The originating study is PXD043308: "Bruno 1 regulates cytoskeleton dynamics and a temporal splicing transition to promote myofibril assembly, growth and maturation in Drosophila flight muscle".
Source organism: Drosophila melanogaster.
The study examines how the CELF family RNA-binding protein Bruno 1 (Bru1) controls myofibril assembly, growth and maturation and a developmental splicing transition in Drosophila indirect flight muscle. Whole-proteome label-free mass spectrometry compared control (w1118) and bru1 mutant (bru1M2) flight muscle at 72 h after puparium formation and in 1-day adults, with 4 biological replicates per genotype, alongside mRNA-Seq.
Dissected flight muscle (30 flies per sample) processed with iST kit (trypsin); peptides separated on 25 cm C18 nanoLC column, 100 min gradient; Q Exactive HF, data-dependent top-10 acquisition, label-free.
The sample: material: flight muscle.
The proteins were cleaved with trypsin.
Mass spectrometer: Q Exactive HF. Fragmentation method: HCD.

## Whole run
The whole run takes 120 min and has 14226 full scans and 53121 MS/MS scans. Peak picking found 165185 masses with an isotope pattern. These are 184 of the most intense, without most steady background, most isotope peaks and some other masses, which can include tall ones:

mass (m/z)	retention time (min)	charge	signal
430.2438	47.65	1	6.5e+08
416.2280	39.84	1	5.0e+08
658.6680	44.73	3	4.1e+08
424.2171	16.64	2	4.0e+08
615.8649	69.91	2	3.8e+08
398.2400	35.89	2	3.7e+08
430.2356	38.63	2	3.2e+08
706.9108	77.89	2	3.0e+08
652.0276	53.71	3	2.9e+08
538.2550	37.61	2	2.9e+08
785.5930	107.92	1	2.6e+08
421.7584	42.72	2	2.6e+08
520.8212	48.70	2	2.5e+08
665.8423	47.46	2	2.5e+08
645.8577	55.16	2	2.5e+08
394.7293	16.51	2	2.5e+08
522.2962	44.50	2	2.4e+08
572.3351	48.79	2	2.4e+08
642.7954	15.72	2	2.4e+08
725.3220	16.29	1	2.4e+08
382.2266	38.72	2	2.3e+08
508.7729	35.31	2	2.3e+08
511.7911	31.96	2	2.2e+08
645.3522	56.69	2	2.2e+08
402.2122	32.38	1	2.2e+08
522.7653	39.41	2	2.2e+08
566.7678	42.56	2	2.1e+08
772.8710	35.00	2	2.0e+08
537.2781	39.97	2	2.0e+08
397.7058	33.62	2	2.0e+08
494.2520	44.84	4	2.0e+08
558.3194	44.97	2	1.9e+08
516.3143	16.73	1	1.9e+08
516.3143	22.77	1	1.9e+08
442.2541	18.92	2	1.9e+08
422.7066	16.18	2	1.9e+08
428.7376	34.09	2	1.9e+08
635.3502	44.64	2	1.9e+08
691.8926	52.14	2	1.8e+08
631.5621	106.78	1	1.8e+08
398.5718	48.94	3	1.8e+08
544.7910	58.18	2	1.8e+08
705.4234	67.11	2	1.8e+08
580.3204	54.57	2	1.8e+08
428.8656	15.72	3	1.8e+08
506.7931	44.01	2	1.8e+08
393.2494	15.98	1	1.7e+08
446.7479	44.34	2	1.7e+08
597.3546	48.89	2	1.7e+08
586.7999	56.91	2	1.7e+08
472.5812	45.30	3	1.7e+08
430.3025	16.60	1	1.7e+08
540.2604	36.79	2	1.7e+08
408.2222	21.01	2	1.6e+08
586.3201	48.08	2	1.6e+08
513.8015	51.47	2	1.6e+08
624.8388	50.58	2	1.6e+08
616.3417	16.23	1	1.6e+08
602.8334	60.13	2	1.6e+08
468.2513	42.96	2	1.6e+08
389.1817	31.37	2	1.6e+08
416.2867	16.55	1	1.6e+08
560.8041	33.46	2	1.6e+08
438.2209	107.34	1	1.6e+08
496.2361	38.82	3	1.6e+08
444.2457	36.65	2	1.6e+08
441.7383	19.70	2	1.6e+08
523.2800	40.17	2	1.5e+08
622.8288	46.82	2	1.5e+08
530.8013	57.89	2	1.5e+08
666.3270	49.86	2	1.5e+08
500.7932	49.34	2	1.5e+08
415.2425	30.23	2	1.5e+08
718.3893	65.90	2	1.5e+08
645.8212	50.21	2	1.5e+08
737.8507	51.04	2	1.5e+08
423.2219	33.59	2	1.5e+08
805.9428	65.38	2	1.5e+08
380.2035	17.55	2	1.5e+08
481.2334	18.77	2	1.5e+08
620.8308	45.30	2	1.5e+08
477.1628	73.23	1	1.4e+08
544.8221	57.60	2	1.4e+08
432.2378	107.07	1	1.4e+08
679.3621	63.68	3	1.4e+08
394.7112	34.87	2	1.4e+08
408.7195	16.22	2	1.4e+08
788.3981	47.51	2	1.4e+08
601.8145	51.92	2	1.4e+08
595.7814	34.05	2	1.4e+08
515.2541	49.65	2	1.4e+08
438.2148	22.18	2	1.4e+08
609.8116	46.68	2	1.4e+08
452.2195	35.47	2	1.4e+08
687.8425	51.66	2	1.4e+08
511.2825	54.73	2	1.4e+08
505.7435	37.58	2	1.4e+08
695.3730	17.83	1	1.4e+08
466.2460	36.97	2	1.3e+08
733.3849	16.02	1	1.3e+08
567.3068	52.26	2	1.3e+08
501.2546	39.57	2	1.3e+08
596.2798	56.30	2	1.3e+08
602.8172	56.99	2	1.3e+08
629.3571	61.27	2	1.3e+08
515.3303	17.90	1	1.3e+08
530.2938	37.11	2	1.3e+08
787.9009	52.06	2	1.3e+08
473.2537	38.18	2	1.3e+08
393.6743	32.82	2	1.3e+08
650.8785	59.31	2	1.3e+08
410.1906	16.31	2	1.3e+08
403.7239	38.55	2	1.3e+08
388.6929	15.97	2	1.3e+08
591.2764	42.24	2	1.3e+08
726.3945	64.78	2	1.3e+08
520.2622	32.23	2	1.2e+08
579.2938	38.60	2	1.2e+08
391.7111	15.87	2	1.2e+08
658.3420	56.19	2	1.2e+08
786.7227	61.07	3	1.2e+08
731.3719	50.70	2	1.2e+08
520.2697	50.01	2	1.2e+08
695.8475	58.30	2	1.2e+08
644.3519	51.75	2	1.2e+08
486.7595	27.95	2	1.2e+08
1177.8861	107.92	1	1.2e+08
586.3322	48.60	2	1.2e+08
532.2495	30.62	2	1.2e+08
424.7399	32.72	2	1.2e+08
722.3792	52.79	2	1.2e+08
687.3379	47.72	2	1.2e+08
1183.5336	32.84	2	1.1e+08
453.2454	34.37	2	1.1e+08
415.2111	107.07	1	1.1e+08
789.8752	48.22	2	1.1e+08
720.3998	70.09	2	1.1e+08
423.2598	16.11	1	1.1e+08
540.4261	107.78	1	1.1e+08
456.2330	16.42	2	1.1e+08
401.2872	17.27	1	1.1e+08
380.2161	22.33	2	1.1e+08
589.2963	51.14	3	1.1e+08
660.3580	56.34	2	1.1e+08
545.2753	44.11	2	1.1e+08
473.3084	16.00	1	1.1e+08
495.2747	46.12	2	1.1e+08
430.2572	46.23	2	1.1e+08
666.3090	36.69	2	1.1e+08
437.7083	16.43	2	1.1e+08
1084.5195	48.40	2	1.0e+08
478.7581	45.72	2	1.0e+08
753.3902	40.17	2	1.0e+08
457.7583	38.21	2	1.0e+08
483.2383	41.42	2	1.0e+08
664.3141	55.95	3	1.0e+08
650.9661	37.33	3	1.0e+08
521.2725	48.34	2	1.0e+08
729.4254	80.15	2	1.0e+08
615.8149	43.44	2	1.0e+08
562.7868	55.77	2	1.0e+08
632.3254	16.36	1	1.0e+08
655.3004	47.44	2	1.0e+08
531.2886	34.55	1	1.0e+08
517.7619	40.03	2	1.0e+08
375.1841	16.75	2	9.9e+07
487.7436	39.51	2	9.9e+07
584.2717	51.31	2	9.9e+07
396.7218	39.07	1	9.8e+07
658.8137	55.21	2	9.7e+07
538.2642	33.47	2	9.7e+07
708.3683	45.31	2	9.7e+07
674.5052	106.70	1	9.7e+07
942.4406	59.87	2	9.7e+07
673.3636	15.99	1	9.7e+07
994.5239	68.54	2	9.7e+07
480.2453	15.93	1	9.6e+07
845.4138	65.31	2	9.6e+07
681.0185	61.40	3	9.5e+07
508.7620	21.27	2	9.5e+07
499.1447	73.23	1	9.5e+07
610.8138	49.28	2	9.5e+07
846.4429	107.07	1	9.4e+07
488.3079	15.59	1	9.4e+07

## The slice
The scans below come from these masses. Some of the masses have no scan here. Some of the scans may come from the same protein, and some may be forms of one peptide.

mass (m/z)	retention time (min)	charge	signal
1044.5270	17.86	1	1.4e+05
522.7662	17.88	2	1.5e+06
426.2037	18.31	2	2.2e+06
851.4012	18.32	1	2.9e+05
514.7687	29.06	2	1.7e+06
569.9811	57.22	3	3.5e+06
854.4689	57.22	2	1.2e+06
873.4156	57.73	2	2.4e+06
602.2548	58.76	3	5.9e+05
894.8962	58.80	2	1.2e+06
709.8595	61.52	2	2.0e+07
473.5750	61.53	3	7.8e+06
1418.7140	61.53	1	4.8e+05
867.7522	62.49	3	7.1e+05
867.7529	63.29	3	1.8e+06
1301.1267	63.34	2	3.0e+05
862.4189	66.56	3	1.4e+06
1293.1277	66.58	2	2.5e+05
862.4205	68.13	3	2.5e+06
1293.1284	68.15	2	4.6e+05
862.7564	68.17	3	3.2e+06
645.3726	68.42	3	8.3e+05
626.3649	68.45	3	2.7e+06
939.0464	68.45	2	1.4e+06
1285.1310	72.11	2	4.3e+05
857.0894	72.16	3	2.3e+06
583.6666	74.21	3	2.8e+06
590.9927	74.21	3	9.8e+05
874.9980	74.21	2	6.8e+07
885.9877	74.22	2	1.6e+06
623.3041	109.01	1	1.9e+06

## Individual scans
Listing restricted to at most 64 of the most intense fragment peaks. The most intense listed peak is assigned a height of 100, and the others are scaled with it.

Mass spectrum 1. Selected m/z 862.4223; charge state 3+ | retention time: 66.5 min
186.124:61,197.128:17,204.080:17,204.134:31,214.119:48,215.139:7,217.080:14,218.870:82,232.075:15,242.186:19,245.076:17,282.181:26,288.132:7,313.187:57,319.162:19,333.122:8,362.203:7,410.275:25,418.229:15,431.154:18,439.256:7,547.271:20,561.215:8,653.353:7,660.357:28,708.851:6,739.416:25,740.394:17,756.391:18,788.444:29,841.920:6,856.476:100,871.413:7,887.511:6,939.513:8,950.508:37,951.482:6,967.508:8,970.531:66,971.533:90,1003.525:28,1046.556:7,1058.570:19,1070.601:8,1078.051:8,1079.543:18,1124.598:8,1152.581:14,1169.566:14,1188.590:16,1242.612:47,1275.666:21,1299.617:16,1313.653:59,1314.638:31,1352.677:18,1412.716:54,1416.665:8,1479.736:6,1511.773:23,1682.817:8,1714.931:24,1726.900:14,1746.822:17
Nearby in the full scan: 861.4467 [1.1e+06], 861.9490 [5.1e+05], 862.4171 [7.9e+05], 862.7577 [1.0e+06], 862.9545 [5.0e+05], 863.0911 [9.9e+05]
Fragment matches:
204.134 y2+
319.162 y3+
418.229 y4+
547.271 y5+
660.357 y6+
856.476 y8+
1188.590 y11+
708.851 y13++
1078.051 y20++
245.076 b2+
431.154 b3+
1169.566 b10+
186.124 y2-H2O+
939.513 y9-CH4SO+
1124.598 y11-CH4SO+
217.080 a2+
282.181 internal PAL
333.122 internal GQM(ox)
410.275 internal PALK
439.256 internal PVLE
561.215 internal PMGQM(ox)
653.353 internal PVLEVD
Putative peptide: DEWPALKPTMPMGQM(ox)PVLEVDGK (very strong)

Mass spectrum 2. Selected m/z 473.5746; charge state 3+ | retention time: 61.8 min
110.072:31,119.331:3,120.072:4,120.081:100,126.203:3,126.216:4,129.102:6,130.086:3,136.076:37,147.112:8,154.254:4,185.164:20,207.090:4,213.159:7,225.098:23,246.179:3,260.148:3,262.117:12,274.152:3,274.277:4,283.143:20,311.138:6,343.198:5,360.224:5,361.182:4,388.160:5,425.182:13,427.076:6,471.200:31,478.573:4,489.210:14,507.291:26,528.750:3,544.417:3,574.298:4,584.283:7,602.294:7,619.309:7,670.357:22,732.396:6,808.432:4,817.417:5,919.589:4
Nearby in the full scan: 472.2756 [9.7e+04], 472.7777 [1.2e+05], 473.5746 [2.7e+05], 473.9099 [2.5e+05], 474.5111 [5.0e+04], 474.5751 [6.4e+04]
Fragment matches:
147.112 y1+
246.179 y2+
360.224 y3+
507.291 y4+
670.357 y5+
817.417 y6+
225.098 b2+
388.160 b3+
489.210 b4+
602.294 b5+
129.102 y1-H2O+
130.086 y1-NH3+
343.198 y3-NH3+
207.090 b2-H2O+
471.200 b4-H2O+
584.283 b5-H2O+
574.298 a5+
262.117 internal FN
283.143 internal FY-CO
311.138 internal FY
425.182 internal YFN
110.072 Imm-H
120.081 Imm-F
136.076 Imm-Y
Putative peptide: HSYTLFYFNVK (very strong)

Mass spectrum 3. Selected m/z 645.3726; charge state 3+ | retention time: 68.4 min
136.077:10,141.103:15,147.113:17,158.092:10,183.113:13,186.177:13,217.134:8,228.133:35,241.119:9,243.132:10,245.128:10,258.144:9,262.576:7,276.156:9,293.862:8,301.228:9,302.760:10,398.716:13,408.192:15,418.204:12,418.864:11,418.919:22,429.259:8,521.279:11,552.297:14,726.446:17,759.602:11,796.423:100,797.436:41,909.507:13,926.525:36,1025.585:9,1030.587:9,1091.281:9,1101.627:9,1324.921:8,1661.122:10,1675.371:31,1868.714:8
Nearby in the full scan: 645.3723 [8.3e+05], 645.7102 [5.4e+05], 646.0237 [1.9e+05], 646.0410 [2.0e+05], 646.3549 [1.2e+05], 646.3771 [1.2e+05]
Fragment matches:
147.113 y1+
276.156 y2+
552.297 y4+
796.423 y6+
398.716 y6++
909.507 y7+
726.446 b6+
926.525 b8+
1025.585 b9+
258.144 y2-H2O+
141.103 b2-H2O++
217.134 internal PF-CO
228.133 internal LN
243.132 internal LE
245.128 internal PF
408.192 internal PFY
521.279 internal IPFY
136.077 Imm-Y
Putative peptide: K(cam)LVTLNAEVIPFYLEK (very weak) / (cam)-KLVTLNAEVIPFYLEK (very weak)

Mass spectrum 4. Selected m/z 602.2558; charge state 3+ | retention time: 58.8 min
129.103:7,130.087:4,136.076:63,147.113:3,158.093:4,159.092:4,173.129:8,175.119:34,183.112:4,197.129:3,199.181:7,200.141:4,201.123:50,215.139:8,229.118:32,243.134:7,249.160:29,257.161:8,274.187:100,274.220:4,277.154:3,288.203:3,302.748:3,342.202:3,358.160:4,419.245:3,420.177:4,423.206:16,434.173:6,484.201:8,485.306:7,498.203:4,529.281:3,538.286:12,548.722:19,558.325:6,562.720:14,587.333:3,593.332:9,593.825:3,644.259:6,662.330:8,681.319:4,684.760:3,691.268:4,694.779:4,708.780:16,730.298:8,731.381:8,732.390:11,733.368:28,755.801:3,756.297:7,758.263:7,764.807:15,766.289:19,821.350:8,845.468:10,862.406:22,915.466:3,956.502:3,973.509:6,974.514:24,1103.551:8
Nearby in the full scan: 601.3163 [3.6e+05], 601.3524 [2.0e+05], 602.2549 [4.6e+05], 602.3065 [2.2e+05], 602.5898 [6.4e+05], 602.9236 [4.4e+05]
Fragment matches:
175.119 y1+
274.187 y2+
681.319 y5+
691.268 y11++
764.807 y12++
821.350 y13++
277.154 b2+
158.093 y1-NH3+
257.161 y2-NH3+
755.801 y12-H2O++
756.297 y12-NH3++
249.160 a2+
136.076 Imm-Y
Putative peptide: YLFAYGNQEYEDVR with a calcium ion in place of two protons (+37.947 Da) (unlocalised) (weak)

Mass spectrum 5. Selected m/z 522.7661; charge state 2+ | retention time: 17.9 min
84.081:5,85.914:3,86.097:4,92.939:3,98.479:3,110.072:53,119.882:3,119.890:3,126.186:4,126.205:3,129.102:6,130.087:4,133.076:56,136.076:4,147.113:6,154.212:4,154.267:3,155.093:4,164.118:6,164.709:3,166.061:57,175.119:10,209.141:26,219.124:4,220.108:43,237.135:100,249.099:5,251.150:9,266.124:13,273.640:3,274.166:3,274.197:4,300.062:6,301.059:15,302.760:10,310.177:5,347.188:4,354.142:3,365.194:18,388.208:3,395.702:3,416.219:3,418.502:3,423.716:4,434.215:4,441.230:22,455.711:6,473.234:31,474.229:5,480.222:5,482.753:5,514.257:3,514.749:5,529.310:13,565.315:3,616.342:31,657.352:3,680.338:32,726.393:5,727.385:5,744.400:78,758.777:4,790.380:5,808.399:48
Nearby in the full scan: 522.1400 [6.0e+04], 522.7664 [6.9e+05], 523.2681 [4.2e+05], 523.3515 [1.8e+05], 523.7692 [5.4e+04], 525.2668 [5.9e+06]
Fragment matches:
175.119 y1+
480.222 y4+
680.338 y6+
808.399 y7+
473.234 y8++
237.135 b2+
365.194 b3+
565.315 b5+
529.310 y5-CH4SO+
616.342 y6-CH4SO+
744.400 y7-CH4SO+
790.380 y7-H2O+
395.702 y7-H2O++
441.230 y8-CH4SO++
219.124 b2-H2O+
347.188 b3-H2O+
434.215 b4-H2O+
209.141 a2+
514.257 precursor-NH3++
266.124 internal HQ
86.097 Imm-L/I
110.072 Imm-H
Putative peptide: VHQSISM(ox)AR (very strong)

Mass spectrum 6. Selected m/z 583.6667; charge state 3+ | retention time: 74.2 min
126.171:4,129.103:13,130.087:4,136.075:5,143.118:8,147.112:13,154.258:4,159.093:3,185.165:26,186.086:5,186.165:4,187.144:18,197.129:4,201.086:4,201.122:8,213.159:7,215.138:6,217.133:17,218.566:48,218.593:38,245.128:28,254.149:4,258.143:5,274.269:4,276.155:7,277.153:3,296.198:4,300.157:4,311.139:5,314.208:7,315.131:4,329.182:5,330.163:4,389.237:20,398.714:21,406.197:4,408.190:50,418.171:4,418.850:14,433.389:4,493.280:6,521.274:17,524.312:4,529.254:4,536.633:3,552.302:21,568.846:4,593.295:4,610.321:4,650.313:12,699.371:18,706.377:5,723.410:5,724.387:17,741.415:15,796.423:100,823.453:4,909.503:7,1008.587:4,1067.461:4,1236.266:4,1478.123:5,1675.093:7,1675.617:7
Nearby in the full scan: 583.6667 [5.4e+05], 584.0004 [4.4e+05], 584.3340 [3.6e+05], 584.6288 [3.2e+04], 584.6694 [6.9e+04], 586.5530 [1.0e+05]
Fragment matches:
147.112 y1+
276.155 y2+
389.237 y3+
552.302 y4+
699.371 y5+
796.423 y6+
398.714 y6++
909.503 y7+
1008.587 y8+
213.159 b2+
314.208 b3+
741.415 b7+
129.103 y1-H2O+
130.087 y1-NH3+
258.143 y2-H2O+
296.198 b3-H2O+
524.312 b5-NH3+
723.410 b7-H2O+
724.387 b7-NH3+
823.453 b8-NH3+
185.165 a2+
186.086 internal NA
187.144 internal TL-CO
197.129 internal TL-H2O
201.086 internal AE
201.122 internal VT
215.138 internal TL
217.133 internal PF-CO
245.128 internal PF
277.153 internal YL
300.157 internal AEV
311.139 internal FY
315.131 internal NAE
329.182 internal TLN
406.197 internal YLE
408.190 internal PFY
521.274 internal IPFY
650.313 internal PFYLE
136.075 Imm-Y
Putative peptide: LVTLNAEVIPFYLEK (very strong)

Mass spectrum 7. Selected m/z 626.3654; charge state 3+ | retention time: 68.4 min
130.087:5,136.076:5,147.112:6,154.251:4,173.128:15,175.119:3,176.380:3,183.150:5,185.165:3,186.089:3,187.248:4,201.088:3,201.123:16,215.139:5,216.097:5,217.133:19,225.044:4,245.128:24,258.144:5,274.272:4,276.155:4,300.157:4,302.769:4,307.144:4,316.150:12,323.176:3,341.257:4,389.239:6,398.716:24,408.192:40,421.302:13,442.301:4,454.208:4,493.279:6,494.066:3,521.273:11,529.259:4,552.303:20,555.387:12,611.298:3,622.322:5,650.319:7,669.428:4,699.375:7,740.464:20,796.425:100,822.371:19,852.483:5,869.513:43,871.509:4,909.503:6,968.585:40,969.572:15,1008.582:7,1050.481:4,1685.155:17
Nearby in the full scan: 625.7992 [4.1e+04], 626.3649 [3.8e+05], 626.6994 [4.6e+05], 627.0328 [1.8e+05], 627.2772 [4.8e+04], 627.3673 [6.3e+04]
Against scan 6, this peptide measures about 128.10 Da heavier. The peaks in common include scan 6's y2+, y3+, y4+, y5+, y6+, y6++, y7+ and y8+. Shifted by that mass: that scan's b2+ to 341.257 (b3+ here), b3+ to 442.301 (b4+ here), b7+ to 869.513 (b8+ here).
Fragment matches:
147.112 y1+
276.155 y2+
389.239 y3+
552.303 y4+
699.375 y5+
796.425 y6+
398.716 y6++
909.503 y7+
1008.582 y8+
341.257 b3+
442.301 b4+
555.387 b5+
669.428 b6+
740.464 b7+
869.513 b8+
968.585 b9+
130.087 y1-NH3+
258.144 y2-H2O+
852.483 b8-NH3+
173.128 internal VT-CO
186.089 internal NA
201.088 internal AE
201.123 internal VT
215.139 internal TL
217.133 internal PF-CO
245.128 internal PF
300.157 internal AEV
408.192 internal PFY
521.273 internal IPFY
650.319 internal PFYLE
136.076 Imm-Y
Putative peptide: KLVTLNAEVIPFYLEK (very strong)

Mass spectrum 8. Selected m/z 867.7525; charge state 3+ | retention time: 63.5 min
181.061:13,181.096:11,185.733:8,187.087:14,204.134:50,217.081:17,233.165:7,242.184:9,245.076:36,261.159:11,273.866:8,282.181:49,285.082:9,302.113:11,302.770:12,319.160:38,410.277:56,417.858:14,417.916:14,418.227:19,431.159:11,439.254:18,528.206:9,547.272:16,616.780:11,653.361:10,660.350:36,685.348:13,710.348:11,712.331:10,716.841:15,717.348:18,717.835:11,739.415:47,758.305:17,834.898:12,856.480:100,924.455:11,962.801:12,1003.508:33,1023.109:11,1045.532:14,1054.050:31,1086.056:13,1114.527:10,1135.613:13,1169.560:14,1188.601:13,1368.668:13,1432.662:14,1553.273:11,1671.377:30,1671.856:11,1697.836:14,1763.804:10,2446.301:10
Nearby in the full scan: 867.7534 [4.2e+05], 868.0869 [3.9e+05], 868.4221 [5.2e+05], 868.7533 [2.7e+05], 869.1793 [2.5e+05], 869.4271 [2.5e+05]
Relative to scan 1, the neutral mass is about 15.99 Da heavier. Shared peaks include scan 1's b10+, y2+, y3+, y4+, y5+, y6+, y8+ and y11+. Moved by the same mass, divided by the ion's charge: scan 1's y13++ to 716.841, y20++ to 1086.056.
Fragment matches:
204.134 y2+
319.160 y3+
418.227 y4+
547.272 y5+
660.350 y6+
856.480 y8+
1003.508 y9+
1188.601 y11+
1432.662 y13+
716.841 y13++
1086.056 y20++
245.076 b2+
431.159 b3+
528.206 b4+
712.331 b6+
1169.560 b10+
1114.527 y10-NH3+
1054.050 y20-CH4SO++
217.081 a2+
242.184 internal LK
282.181 internal PAL
410.277 internal PALK
439.254 internal PVLE
717.348 y13++ iso1
Putative peptide: DEWPALKPTMPM(ox)GQM(ox)PVLEVDGK (very strong)

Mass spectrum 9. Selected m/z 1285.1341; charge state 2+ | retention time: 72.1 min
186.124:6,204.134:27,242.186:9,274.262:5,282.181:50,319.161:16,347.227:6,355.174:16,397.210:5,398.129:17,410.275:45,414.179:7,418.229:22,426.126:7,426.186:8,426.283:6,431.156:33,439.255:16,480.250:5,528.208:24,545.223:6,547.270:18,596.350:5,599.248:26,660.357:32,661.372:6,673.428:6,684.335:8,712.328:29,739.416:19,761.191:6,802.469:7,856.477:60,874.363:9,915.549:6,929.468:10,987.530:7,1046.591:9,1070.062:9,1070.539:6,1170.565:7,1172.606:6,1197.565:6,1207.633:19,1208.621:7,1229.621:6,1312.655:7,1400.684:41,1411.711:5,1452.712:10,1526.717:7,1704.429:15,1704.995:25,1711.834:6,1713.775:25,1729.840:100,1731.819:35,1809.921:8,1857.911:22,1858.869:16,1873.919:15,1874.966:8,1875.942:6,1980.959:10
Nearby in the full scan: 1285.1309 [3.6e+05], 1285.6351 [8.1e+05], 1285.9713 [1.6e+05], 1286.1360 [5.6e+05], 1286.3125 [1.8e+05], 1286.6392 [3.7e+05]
Relative to scan 1, this peptide measures about 15.99 Da lighter. Recurring here: that scan's b3+, y2+, y3+, y4+, y5+, y6+ and y8+. Moved by the same mass, divided by the ion's charge: that scan's y11+ to 1172.606, y20++ to 1070.062.
Fragment matches:
204.134 y2+
319.161 y3+
418.229 y4+
547.270 y5+
660.357 y6+
856.477 y8+
987.530 y9+
1172.606 y11+
1400.684 y13+
1729.840 y16+
1857.911 y17+
929.468 y17++
1070.062 y20++
431.156 b3+
528.208 b4+
599.248 b5+
712.328 b6+
1713.775 b15+
186.124 y2-H2O+
1711.834 y16-H2O+
684.335 a6+
242.186 internal LK
282.181 internal PAL
355.174 internal WPA
410.275 internal PALK
414.179 internal PMGQ
439.255 internal PVLE
545.223 internal PMGQM
Putative peptide: DEWPALKPTMPMGQMPVLEVDGK (very strong)

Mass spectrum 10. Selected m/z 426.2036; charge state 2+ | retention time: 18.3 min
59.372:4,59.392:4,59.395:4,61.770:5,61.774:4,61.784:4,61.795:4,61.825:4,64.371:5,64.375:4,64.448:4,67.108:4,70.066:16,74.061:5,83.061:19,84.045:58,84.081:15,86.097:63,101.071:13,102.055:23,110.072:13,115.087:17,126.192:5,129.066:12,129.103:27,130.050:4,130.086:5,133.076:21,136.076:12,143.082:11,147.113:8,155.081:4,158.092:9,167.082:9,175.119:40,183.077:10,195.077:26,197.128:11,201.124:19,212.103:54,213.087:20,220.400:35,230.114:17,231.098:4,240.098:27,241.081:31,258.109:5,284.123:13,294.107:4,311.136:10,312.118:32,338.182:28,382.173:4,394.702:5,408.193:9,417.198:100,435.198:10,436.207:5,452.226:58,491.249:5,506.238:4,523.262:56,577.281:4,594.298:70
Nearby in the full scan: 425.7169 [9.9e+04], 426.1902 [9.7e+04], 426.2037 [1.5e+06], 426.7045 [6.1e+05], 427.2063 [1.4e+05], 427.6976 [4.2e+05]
Fragment matches:
175.119 y1+
338.182 y2+
452.226 y3+
523.262 y4+
594.298 y5+
258.109 b2+
158.092 y1-NH3+
435.198 y3-NH3+
506.238 y4-NH3+
240.098 b2-H2O+
241.081 b2-NH3+
311.136 b3-H2O+
312.118 b3-NH3+
382.173 b4-H2O+
101.071 a1+
230.114 a2+
417.198 precursor-H2O++
115.087 internal AA-CO
143.082 internal AA
84.045 Imm-E-H2O
102.055 Imm-E
136.076 Imm-Y
Putative peptide: QEAANYR (very strong)

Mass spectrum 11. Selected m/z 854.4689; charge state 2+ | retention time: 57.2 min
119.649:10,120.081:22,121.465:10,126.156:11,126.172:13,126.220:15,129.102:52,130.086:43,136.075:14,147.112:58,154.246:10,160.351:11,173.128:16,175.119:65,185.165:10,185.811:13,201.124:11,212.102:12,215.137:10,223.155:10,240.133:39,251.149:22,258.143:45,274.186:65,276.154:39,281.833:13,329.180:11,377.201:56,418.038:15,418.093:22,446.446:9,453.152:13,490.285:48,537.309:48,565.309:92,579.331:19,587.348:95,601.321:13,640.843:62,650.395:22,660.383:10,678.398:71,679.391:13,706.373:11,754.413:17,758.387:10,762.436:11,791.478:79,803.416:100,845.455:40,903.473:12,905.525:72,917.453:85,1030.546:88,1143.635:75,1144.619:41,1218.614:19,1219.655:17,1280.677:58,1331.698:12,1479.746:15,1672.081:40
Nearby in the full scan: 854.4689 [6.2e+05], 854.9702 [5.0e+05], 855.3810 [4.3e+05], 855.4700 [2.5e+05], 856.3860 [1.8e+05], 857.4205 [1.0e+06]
Fragment matches:
147.112 y1+
276.154 y2+
377.201 y3+
490.285 y4+
706.373 y6+
803.416 y7+
917.453 y8+
1030.546 y9+
1143.635 y10+
1280.677 y11+
640.843 y11++
754.413 y14++
201.124 b2+
258.143 b3+
565.309 b6+
678.398 b7+
791.478 b8+
905.525 b9+
129.102 y1-H2O+
130.086 y1-NH3+
601.321 y5-H2O+
240.133 b3-H2O+
660.383 b7-H2O+
173.128 a2+
650.395 a7+
845.455 precursor-H2O++
212.102 internal NP
215.137 internal LT
223.155 internal LH-CO
251.149 internal LH
329.180 internal TGGL
Putative peptide: VTGGLHLINPSELTEK (very strong)

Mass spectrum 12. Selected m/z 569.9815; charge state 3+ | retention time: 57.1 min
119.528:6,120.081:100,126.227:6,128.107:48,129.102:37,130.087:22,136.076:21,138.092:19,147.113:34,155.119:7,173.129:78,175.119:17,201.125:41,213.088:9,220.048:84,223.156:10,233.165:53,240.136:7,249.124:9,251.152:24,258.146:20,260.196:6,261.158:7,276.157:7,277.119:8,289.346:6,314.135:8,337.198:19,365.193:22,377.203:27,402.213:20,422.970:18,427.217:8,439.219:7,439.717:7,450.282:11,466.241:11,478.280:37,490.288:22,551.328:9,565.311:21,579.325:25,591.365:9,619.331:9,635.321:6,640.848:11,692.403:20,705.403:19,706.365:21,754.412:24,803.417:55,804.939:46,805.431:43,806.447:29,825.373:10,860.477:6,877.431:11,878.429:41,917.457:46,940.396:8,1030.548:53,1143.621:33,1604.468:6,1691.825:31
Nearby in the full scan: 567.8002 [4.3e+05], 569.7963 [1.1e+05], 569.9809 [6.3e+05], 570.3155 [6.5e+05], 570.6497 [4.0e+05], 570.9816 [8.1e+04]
Same neutral mass as scan 11, in a different charge state and at about the same time. The peaks in common include scan 11's y4+, y6+, y7+, y8+, y9+, y10+, y11++ and y14++.
Fragment matches:
147.113 y1+
276.157 y2+
377.203 y3+
490.288 y4+
619.331 y5+
706.365 y6+
803.417 y7+
402.213 y7++
917.457 y8+
1030.548 y9+
1143.621 y10+
640.848 y11++
754.412 y14++
804.939 y15++
201.125 b2+
258.146 b3+
565.311 b6+
129.102 y1-H2O+
130.087 y1-NH3+
240.136 b3-H2O+
173.129 a2+
314.135 internal PSE
365.193 internal GGLH
427.217 internal PSEL
478.280 internal HLIN
Putative peptide: VTGGLHLINPSELTEK (very strong)

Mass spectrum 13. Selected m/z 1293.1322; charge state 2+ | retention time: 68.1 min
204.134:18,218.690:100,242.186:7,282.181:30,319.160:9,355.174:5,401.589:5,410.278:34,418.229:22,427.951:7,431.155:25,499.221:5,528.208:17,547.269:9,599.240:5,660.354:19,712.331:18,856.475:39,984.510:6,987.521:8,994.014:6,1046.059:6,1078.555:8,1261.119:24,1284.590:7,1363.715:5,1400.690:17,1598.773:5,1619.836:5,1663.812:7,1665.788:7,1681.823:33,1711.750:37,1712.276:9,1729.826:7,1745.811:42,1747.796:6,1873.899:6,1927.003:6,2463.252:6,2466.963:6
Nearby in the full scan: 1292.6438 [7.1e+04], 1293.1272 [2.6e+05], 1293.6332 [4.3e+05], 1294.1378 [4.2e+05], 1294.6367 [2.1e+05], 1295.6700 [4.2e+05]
Same neutral mass as scan 1, at another charge, but 2 min later. A modification may sit on another residue here, which would move the fragments between the two sites. Recurring here: that scan's b3+, y2+, y3+, y4+, y5+, y6+ and y8+.
Fragment matches:
204.134 y2+
319.160 y3+
418.229 y4+
547.269 y5+
660.354 y6+
856.475 y8+
987.521 y9+
1400.690 y13+
1745.811 y16+
1873.899 y17+
994.014 y18++
431.155 b3+
528.208 b4+
599.240 b5+
712.331 b6+
1681.823 y16-CH4SO+
1711.750 b15-H2O+
1261.119 precursor-CH4SO++
242.186 internal LK
282.181 internal PAL
355.174 internal WPA
410.278 internal PALK
Putative peptide: DEWPALKPTM(ox)PMGQMPVLEVDGK (very strong)

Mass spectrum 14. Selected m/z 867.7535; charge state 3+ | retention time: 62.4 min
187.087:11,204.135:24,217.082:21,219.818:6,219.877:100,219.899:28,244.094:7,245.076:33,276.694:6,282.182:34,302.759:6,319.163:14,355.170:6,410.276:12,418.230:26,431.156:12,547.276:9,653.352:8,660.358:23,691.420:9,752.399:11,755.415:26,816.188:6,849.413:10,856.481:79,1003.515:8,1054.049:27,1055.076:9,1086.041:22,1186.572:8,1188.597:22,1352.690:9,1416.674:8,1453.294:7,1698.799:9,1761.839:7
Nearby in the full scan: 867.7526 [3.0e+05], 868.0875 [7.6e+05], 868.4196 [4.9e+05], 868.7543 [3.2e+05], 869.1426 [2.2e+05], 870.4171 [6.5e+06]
Same precursor as scan 8. A modification may sit on another residue here, which would move the fragments between the two sites. The peaks in common include scan 8's y3+, y4+, y5+, y6+, y8+, y9+, y11+ and y20++.
Fragment matches:
204.135 y2+
319.163 y3+
418.230 y4+
547.276 y5+
660.358 y6+
856.481 y8+
1003.515 y9+
1188.597 y11+
1416.674 y13+
1761.839 y16+
1086.041 y20++
245.076 b2+
431.156 b3+
1352.690 y13-CH4SO+
1054.049 y20-CH4SO++
217.082 a2+
282.182 internal PAL
410.276 internal PALK
653.352 internal PVLEVD
Putative peptide: DEWPALKPTM(ox)PMGQM(ox)PVLEVDGK (moderate) / DEWPALKPTMPM(ox)GQM(ox)PVLEVDGK (very weak)

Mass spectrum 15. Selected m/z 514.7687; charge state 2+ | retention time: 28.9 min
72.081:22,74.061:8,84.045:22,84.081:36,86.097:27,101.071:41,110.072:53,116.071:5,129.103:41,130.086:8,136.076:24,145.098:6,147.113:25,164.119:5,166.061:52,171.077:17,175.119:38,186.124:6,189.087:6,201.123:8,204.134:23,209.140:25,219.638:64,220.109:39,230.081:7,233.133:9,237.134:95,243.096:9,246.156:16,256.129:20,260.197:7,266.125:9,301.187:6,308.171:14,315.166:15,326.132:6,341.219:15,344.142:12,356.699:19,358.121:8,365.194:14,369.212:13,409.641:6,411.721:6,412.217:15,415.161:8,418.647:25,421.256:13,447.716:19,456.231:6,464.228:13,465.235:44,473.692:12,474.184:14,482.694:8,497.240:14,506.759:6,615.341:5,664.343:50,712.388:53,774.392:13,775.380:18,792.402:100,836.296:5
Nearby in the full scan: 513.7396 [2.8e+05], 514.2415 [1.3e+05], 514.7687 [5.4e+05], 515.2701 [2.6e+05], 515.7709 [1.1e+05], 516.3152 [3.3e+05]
Relative to scan 5, this peptide measures about 15.99 Da lighter. Recurring here: scan 5's b2+, b3+ and y1+. Moved by the same mass, divided by the ion's charge: that scan's y4+ to 464.228, y6+ to 664.343, y7+ to 792.402, y8++ to 465.235.
Fragment matches:
175.119 y1+
246.156 y2+
464.228 y4+
664.343 y6+
792.402 y7+
465.235 y8++
237.134 b2+
365.194 b3+
774.392 y7-H2O+
775.380 y7-NH3+
456.231 y8-H2O++
209.140 a2+
72.081 Imm-V
84.045 Imm-Q-NH3
86.097 Imm-L/I
101.071 Imm-Q
110.072 Imm-H
Putative peptide: VHQSISMAR (very strong)

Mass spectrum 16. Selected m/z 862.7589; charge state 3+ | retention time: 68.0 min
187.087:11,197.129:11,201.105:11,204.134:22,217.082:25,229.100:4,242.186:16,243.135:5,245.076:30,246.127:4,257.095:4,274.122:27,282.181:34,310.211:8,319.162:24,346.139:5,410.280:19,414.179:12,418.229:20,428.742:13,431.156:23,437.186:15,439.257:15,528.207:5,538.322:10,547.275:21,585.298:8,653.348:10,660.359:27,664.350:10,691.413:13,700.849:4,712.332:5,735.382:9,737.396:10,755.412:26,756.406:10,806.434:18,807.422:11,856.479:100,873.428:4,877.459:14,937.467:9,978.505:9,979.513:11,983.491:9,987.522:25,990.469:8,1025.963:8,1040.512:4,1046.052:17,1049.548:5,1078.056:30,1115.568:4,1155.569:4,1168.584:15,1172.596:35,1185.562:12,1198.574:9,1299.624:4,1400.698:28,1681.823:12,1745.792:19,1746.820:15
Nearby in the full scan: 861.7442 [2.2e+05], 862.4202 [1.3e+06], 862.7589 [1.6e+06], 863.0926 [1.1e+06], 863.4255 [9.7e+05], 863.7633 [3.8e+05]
Fragment matches:
204.134 y2+
319.162 y3+
418.229 y4+
547.275 y5+
660.359 y6+
856.479 y8+
428.742 y8++
987.522 y9+
1115.568 y10+
1172.596 y11+
1400.698 y13+
700.849 y13++
873.428 y16++
1078.056 y20++
245.076 b2+
431.156 b3+
528.207 b4+
712.332 b6+
937.467 b8+
1185.562 b10+
201.105 y4-NH3++
1155.569 y11-NH3+
1681.823 y16-CH4SO+
1046.052 y20-CH4SO++
217.082 a2+
197.129 internal PV
229.100 internal PM
242.186 internal LK
243.135 internal LE
282.181 internal PAL
310.211 internal PVL
414.179 internal PMGQ
439.257 internal PVLE
538.322 internal PVLEV
653.348 internal PVLEVD
Putative peptide: DEWPALKPTM(ox)PMGQMPVLEVDGK isolated at M+1 (strong) / DEWPALKP(ox)TMPMGQMPVLEVDGK isolated at M+1 (very weak)

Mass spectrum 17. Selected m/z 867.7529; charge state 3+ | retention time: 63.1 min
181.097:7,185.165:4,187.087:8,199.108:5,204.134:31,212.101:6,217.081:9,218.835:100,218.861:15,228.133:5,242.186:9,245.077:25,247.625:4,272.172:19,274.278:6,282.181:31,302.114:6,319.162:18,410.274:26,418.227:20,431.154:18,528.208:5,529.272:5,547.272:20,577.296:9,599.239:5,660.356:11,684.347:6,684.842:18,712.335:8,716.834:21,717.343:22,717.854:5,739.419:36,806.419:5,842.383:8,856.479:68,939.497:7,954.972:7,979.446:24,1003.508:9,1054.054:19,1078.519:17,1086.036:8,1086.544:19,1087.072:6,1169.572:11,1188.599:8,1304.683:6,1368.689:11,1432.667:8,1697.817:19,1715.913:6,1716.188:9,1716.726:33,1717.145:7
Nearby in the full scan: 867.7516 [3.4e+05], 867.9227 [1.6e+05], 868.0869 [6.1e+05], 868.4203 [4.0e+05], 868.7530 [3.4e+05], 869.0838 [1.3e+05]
Same precursor as scan 8 and at about the same time. Recurring here: that scan's y5+, y6+, y8+, y9+, y11+, y13+, y13++ and y20++.
Fragment matches:
204.134 y2+
319.162 y3+
418.227 y4+
547.272 y5+
660.356 y6+
856.479 y8+
1003.508 y9+
1188.599 y11+
1432.667 y13+
716.834 y13++
1086.036 y20++
245.077 b2+
431.154 b3+
528.208 b4+
599.239 b5+
712.335 b6+
1169.572 b10+
529.272 y5-H2O+
1368.689 y13-CH4SO+
684.842 y13-CH4SO++
1697.817 y16-CH4SO+
1054.054 y20-CH4SO++
217.081 a2+
282.181 internal PAL
302.114 internal PM(ox)G
410.274 internal PALK
1086.544 y20++ iso1
Putative peptide: DEWPALKPTMPM(ox)GQM(ox)PVLEVDGK (very strong)

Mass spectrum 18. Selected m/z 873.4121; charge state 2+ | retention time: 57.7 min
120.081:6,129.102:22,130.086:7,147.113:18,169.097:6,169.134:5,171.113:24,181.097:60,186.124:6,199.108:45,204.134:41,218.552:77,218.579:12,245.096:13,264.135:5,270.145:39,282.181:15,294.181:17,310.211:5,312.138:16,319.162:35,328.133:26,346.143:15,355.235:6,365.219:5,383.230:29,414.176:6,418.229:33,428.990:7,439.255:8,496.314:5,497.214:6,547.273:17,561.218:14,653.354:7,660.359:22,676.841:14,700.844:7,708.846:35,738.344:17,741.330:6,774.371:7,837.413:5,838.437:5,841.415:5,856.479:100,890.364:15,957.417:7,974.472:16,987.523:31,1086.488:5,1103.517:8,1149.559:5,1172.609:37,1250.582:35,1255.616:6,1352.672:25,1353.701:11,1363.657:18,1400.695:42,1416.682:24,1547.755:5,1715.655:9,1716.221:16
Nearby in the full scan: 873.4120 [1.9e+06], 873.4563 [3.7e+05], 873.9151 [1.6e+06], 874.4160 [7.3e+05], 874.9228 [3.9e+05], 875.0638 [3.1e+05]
Compared with scan 1, the neutral mass is about 839.44 Da lighter. The peaks in common include that scan's y2+, y3+, y4+, y5+, y6+ and y8+.
Fragment matches:
147.113 y1+
204.134 y2+
319.162 y3+
418.229 y4+
547.273 y5+
660.359 y6+
856.479 y8+
987.523 y9+
1172.609 y11+
1400.695 y13+
700.844 y13++
774.371 y14++
199.108 b2+
346.143 b3+
890.364 b8+
1086.488 b10+
129.102 y1-H2O+
130.086 y1-NH3+
186.124 y2-H2O+
181.097 b2-H2O+
328.133 b3-H2O+
171.113 a2+
841.415 precursor-CH4SO++
245.096 internal M(ox)P
310.211 internal PVL
439.255 internal PVLE
653.354 internal PVLEVD
Putative peptide: PTM(ox)PMGQMPVLEVDGK (moderate) / PTMPM(ox)GQMPVLEVDGK (very weak)

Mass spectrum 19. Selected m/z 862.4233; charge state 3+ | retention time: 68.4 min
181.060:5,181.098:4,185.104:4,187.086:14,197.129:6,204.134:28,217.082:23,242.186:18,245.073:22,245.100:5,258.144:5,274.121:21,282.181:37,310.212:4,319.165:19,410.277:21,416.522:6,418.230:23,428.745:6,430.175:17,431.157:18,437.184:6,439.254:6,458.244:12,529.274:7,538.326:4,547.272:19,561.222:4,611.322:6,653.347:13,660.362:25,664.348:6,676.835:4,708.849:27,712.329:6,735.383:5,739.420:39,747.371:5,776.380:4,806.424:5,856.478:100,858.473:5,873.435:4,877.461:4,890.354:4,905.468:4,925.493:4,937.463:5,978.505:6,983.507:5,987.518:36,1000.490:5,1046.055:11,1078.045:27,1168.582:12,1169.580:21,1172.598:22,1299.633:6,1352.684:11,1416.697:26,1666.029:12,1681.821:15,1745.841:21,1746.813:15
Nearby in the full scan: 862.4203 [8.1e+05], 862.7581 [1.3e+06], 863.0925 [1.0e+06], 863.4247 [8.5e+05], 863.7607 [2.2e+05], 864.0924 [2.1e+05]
The same neutral mass as scan 13, in a different charge state and at about the same time. A modification may sit on another residue here, which would move the fragments between the two sites. Shared peaks include scan 13's y2+, y3+, y4+, y5+, y6+, y8+, y9+ and y16+.
Fragment matches:
204.134 y2+
319.165 y3+
418.230 y4+
547.272 y5+
660.362 y6+
856.478 y8+
428.745 y8++
987.518 y9+
1172.598 y11+
1416.697 y13+
708.849 y13++
1745.841 y16+
1078.045 y20++
245.073 b2+
431.157 b3+
712.329 b6+
937.463 b8+
1169.580 b10+
1352.684 y13-CH4SO+
1681.821 y16-CH4SO+
1046.055 y20-CH4SO++
217.082 a2+
197.129 internal PV
242.186 internal LK
282.181 internal PAL
310.212 internal PVL
410.277 internal PALK
430.175 internal PM(ox)GQ
439.254 internal PVLE
458.244 internal KPTM
538.326 internal PVLEV
653.347 internal PVLEVD
Putative peptide: DEWPALKPTMPM(ox)GQMPVLEVDGK (very strong)

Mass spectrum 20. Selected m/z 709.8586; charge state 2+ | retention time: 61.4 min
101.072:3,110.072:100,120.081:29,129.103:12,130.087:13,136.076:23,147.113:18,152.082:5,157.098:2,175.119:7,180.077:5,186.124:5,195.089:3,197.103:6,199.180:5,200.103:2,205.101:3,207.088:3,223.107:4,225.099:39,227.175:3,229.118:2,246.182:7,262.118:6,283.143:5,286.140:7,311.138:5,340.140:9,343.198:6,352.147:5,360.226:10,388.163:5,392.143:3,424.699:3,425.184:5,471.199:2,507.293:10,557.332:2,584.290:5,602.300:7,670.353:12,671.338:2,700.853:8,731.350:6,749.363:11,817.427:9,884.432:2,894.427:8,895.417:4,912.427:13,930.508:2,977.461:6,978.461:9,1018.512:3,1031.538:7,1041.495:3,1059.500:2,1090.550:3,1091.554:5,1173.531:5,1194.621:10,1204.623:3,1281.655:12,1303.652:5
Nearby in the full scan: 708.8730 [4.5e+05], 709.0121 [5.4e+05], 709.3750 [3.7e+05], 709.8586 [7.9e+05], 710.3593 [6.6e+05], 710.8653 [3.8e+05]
Same neutral mass as scan 2, at another charge and at about the same time. Recurring here: that scan's b3+, b5+, y1+, y2+, y3+, y4+, y5+ and y6+.
Fragment matches:
147.113 y1+
246.182 y2+
360.226 y3+
507.293 y4+
670.353 y5+
817.427 y6+
930.508 y7+
1194.621 y9+
1281.655 y10+
225.099 b2+
388.163 b3+
602.300 b5+
749.363 b6+
912.427 b7+
1059.500 b8+
1173.531 b9+
129.103 y1-H2O+
130.087 y1-NH3+
343.198 y3-NH3+
207.088 b2-H2O+
471.199 b4-H2O+
584.290 b5-H2O+
731.350 b6-H2O+
1041.495 b8-H2O+
197.103 a2+
884.432 a7+
700.853 precursor-H2O++
262.118 internal FN
283.143 internal FY-CO
311.138 internal FY
425.184 internal YFN
110.072 Imm-H
120.081 Imm-F
136.076 Imm-Y
Putative peptide: HSYTLFYFNVK (very strong)

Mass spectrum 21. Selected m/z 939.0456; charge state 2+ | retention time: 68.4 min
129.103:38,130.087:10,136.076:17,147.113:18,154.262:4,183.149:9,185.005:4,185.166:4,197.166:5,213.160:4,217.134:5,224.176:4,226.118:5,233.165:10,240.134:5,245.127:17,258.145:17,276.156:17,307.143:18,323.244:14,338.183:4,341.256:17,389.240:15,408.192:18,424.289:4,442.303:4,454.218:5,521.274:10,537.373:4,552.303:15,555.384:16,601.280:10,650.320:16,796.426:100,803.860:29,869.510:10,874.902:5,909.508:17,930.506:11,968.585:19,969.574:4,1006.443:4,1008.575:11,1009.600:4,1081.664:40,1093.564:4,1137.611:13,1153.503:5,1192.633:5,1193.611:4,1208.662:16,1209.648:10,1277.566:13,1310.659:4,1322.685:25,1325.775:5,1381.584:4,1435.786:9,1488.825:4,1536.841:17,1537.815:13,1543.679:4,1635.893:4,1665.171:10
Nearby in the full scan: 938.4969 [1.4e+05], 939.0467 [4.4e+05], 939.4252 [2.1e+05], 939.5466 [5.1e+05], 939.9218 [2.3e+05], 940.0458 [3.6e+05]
The same neutral mass as scan 7, in a different charge state and at about the same time. Shared peaks include that scan's b9+, y1+, y2+, y3+, y4+, y6+, y7+ and y8+.
Fragment matches:
147.113 y1+
276.156 y2+
389.240 y3+
552.303 y4+
796.426 y6+
909.508 y7+
1008.575 y8+
1137.611 y9+
1208.662 y10+
1322.685 y11+
1435.786 y12+
1536.841 y13+
1635.893 y14+
341.256 b3+
442.303 b4+
555.384 b5+
869.510 b8+
968.585 b9+
1081.664 b10+
1325.775 b12+
129.103 y1-H2O+
130.087 y1-NH3+
258.145 y2-H2O+
224.176 b2-H2O+
323.244 b3-H2O+
424.289 b4-H2O+
537.373 b5-H2O+
185.166 internal LV-CO
213.160 internal LV
217.134 internal PF-CO
245.127 internal PF
408.192 internal PFY
521.274 internal IPFY
650.320 internal PFYLE
136.076 Imm-Y
Putative peptide: KLVTLNAEVIPFYLEK (very strong)

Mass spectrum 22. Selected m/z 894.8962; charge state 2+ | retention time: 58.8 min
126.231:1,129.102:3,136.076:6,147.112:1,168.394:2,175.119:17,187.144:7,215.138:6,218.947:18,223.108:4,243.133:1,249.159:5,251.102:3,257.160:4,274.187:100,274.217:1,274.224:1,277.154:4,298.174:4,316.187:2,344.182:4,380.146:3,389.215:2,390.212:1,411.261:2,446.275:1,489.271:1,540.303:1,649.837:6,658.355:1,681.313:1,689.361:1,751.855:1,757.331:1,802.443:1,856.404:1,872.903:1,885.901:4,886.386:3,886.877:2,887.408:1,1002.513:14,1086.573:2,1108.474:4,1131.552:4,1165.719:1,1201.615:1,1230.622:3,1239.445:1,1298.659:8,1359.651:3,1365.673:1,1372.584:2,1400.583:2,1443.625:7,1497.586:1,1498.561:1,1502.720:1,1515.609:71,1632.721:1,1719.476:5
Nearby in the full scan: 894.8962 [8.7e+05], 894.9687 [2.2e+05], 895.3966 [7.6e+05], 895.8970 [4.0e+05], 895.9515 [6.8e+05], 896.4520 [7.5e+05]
Fragment matches: no assignments
Putative peptide: no reliable match

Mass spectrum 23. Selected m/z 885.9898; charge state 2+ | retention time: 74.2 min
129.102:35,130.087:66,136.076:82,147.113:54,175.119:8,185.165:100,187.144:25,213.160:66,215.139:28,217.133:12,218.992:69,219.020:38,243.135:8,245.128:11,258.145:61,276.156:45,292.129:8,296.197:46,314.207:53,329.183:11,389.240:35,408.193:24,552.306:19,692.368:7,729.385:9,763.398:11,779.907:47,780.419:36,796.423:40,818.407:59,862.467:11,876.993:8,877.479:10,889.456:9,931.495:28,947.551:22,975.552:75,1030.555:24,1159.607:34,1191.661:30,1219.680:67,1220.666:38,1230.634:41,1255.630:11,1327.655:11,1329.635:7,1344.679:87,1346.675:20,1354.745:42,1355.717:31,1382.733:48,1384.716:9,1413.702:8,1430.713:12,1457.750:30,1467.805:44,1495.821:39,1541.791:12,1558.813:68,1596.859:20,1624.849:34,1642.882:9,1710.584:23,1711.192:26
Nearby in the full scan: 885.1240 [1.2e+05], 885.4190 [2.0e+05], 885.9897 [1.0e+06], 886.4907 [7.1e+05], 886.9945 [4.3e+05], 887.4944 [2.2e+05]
Compared with scan 6, the neutral mass is about 21.99 Da heavier. Recurring here: that scan's b2+, b3+, y1+, y2+, y3+, y4+ and y6+. Shifted by that mass: scan 6's b7+ to 763.398.
Fragment matches:
147.113 y1+
276.156 y2+
389.240 y3+
552.306 y4+
796.423 y6+
1159.607 y9+
1230.634 y10+
1344.679 y11+
1457.750 y12+
729.385 y12++
1558.813 y13+
779.907 y13++
213.160 b2+
314.207 b3+
763.398 b7+
862.467 b8+
975.552 b9+
1219.680 b11+
1382.733 b12+
1495.821 b13+
1624.849 b14+
129.102 y1-H2O+
130.087 y1-NH3+
258.145 y2-H2O+
1327.655 y11-NH3+
1541.791 y13-NH3+
296.197 b3-H2O+
185.165 a2+
947.551 a9+
1354.745 a12+
1596.859 a14+
876.993 precursor-H2O++
877.479 precursor-NH3++
187.144 internal TL-CO
215.139 internal TL
217.133 internal PF-CO
243.135 internal LE
245.128 internal PF
329.183 internal TLN
408.193 internal PFY
136.076 Imm-Y
Putative peptide: LVTLNAEVIPFYLEK + a sodium ion in place of a proton (+21.982 Da) (site open) (strong)

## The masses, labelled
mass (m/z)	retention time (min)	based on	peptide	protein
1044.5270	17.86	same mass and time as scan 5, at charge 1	VHQSISM(ox)AR	GstS1
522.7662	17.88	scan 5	VHQSISM(ox)AR	GstS1
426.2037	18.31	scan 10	QEAANYR	Prosalpha7
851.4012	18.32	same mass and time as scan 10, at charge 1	QEAANYR	Prosalpha7
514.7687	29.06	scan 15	VHQSISMAR	GstS1
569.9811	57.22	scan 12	VTGGLHLINPSELTEK	Prosalpha7
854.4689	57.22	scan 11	VTGGLHLINPSELTEK	Prosalpha7
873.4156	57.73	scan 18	PTM(ox)PMGQMPVLEVDGK (site uncertain)	GstS1
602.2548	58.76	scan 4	YLFAYGNQEYEDVR, carrying a calcium ion in place of two protons (+37.947 Da) at an undetermined site (only a guess)	GstS1, if the peptide is right
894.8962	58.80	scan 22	unknown	-
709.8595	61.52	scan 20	HSYTLFYFNVK	GstS1
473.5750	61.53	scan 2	HSYTLFYFNVK	GstS1
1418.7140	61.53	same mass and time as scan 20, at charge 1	HSYTLFYFNVK	GstS1
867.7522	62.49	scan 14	DEWPALKPTM(ox)PMGQM(ox)PVLEVDGK (site uncertain)	GstS1
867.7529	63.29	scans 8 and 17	DEWPALKPTMPM(ox)GQM(ox)PVLEVDGK	GstS1
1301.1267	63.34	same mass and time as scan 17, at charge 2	DEWPALKPTMPM(ox)GQM(ox)PVLEVDGK	GstS1
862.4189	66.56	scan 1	DEWPALKPTMPMGQM(ox)PVLEVDGK	GstS1
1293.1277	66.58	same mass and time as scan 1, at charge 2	DEWPALKPTMPMGQM(ox)PVLEVDGK	GstS1
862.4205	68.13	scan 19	DEWPALKPTMPM(ox)GQMPVLEVDGK	GstS1
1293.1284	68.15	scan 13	DEWPALKPTM(ox)PMGQMPVLEVDGK	GstS1
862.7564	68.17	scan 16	DEWPALKPTM(ox)PMGQMPVLEVDGK isolated at M+1 (site uncertain)	GstS1
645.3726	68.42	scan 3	K(cam)LVTLNAEVIPFYLEK (only a guess)	GstS1, if the peptide is right
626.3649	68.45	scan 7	KLVTLNAEVIPFYLEK	GstS1
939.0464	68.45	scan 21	KLVTLNAEVIPFYLEK	GstS1
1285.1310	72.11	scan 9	DEWPALKPTMPMGQMPVLEVDGK	GstS1
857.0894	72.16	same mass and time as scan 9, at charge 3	DEWPALKPTMPMGQMPVLEVDGK	GstS1
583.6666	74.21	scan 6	LVTLNAEVIPFYLEK	GstS1
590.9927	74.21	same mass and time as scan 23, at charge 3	LVTLNAEVIPFYLEK with a sodium ion in place of a proton (+21.982 Da); the site is not settled	GstS1
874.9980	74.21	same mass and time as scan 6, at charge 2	LVTLNAEVIPFYLEK	GstS1
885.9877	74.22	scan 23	LVTLNAEVIPFYLEK with a sodium ion in place of a proton (+21.982 Da); the site is not settled	GstS1
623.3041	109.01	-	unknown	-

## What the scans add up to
- Scans 1, 2, 5, 6, 7, 8, 9, 13, 14, 15, 16, 17, 18, 19, 20, 21 and 23: 6 peptides of Glutathione S-transferase S1 (GstS1, P41043). These scans cover residues 48-58, 83-105, 107-115 and 163-178 of its 249 residues. Scans 3 and 4 may belong here too.
- Scans 10, 11 and 12: 2 peptides of Proteasome subunit alpha type-3 (Prosalpha7, Q9V5C6). These scans cover residues 94-100 and 219-234 of its 253 residues.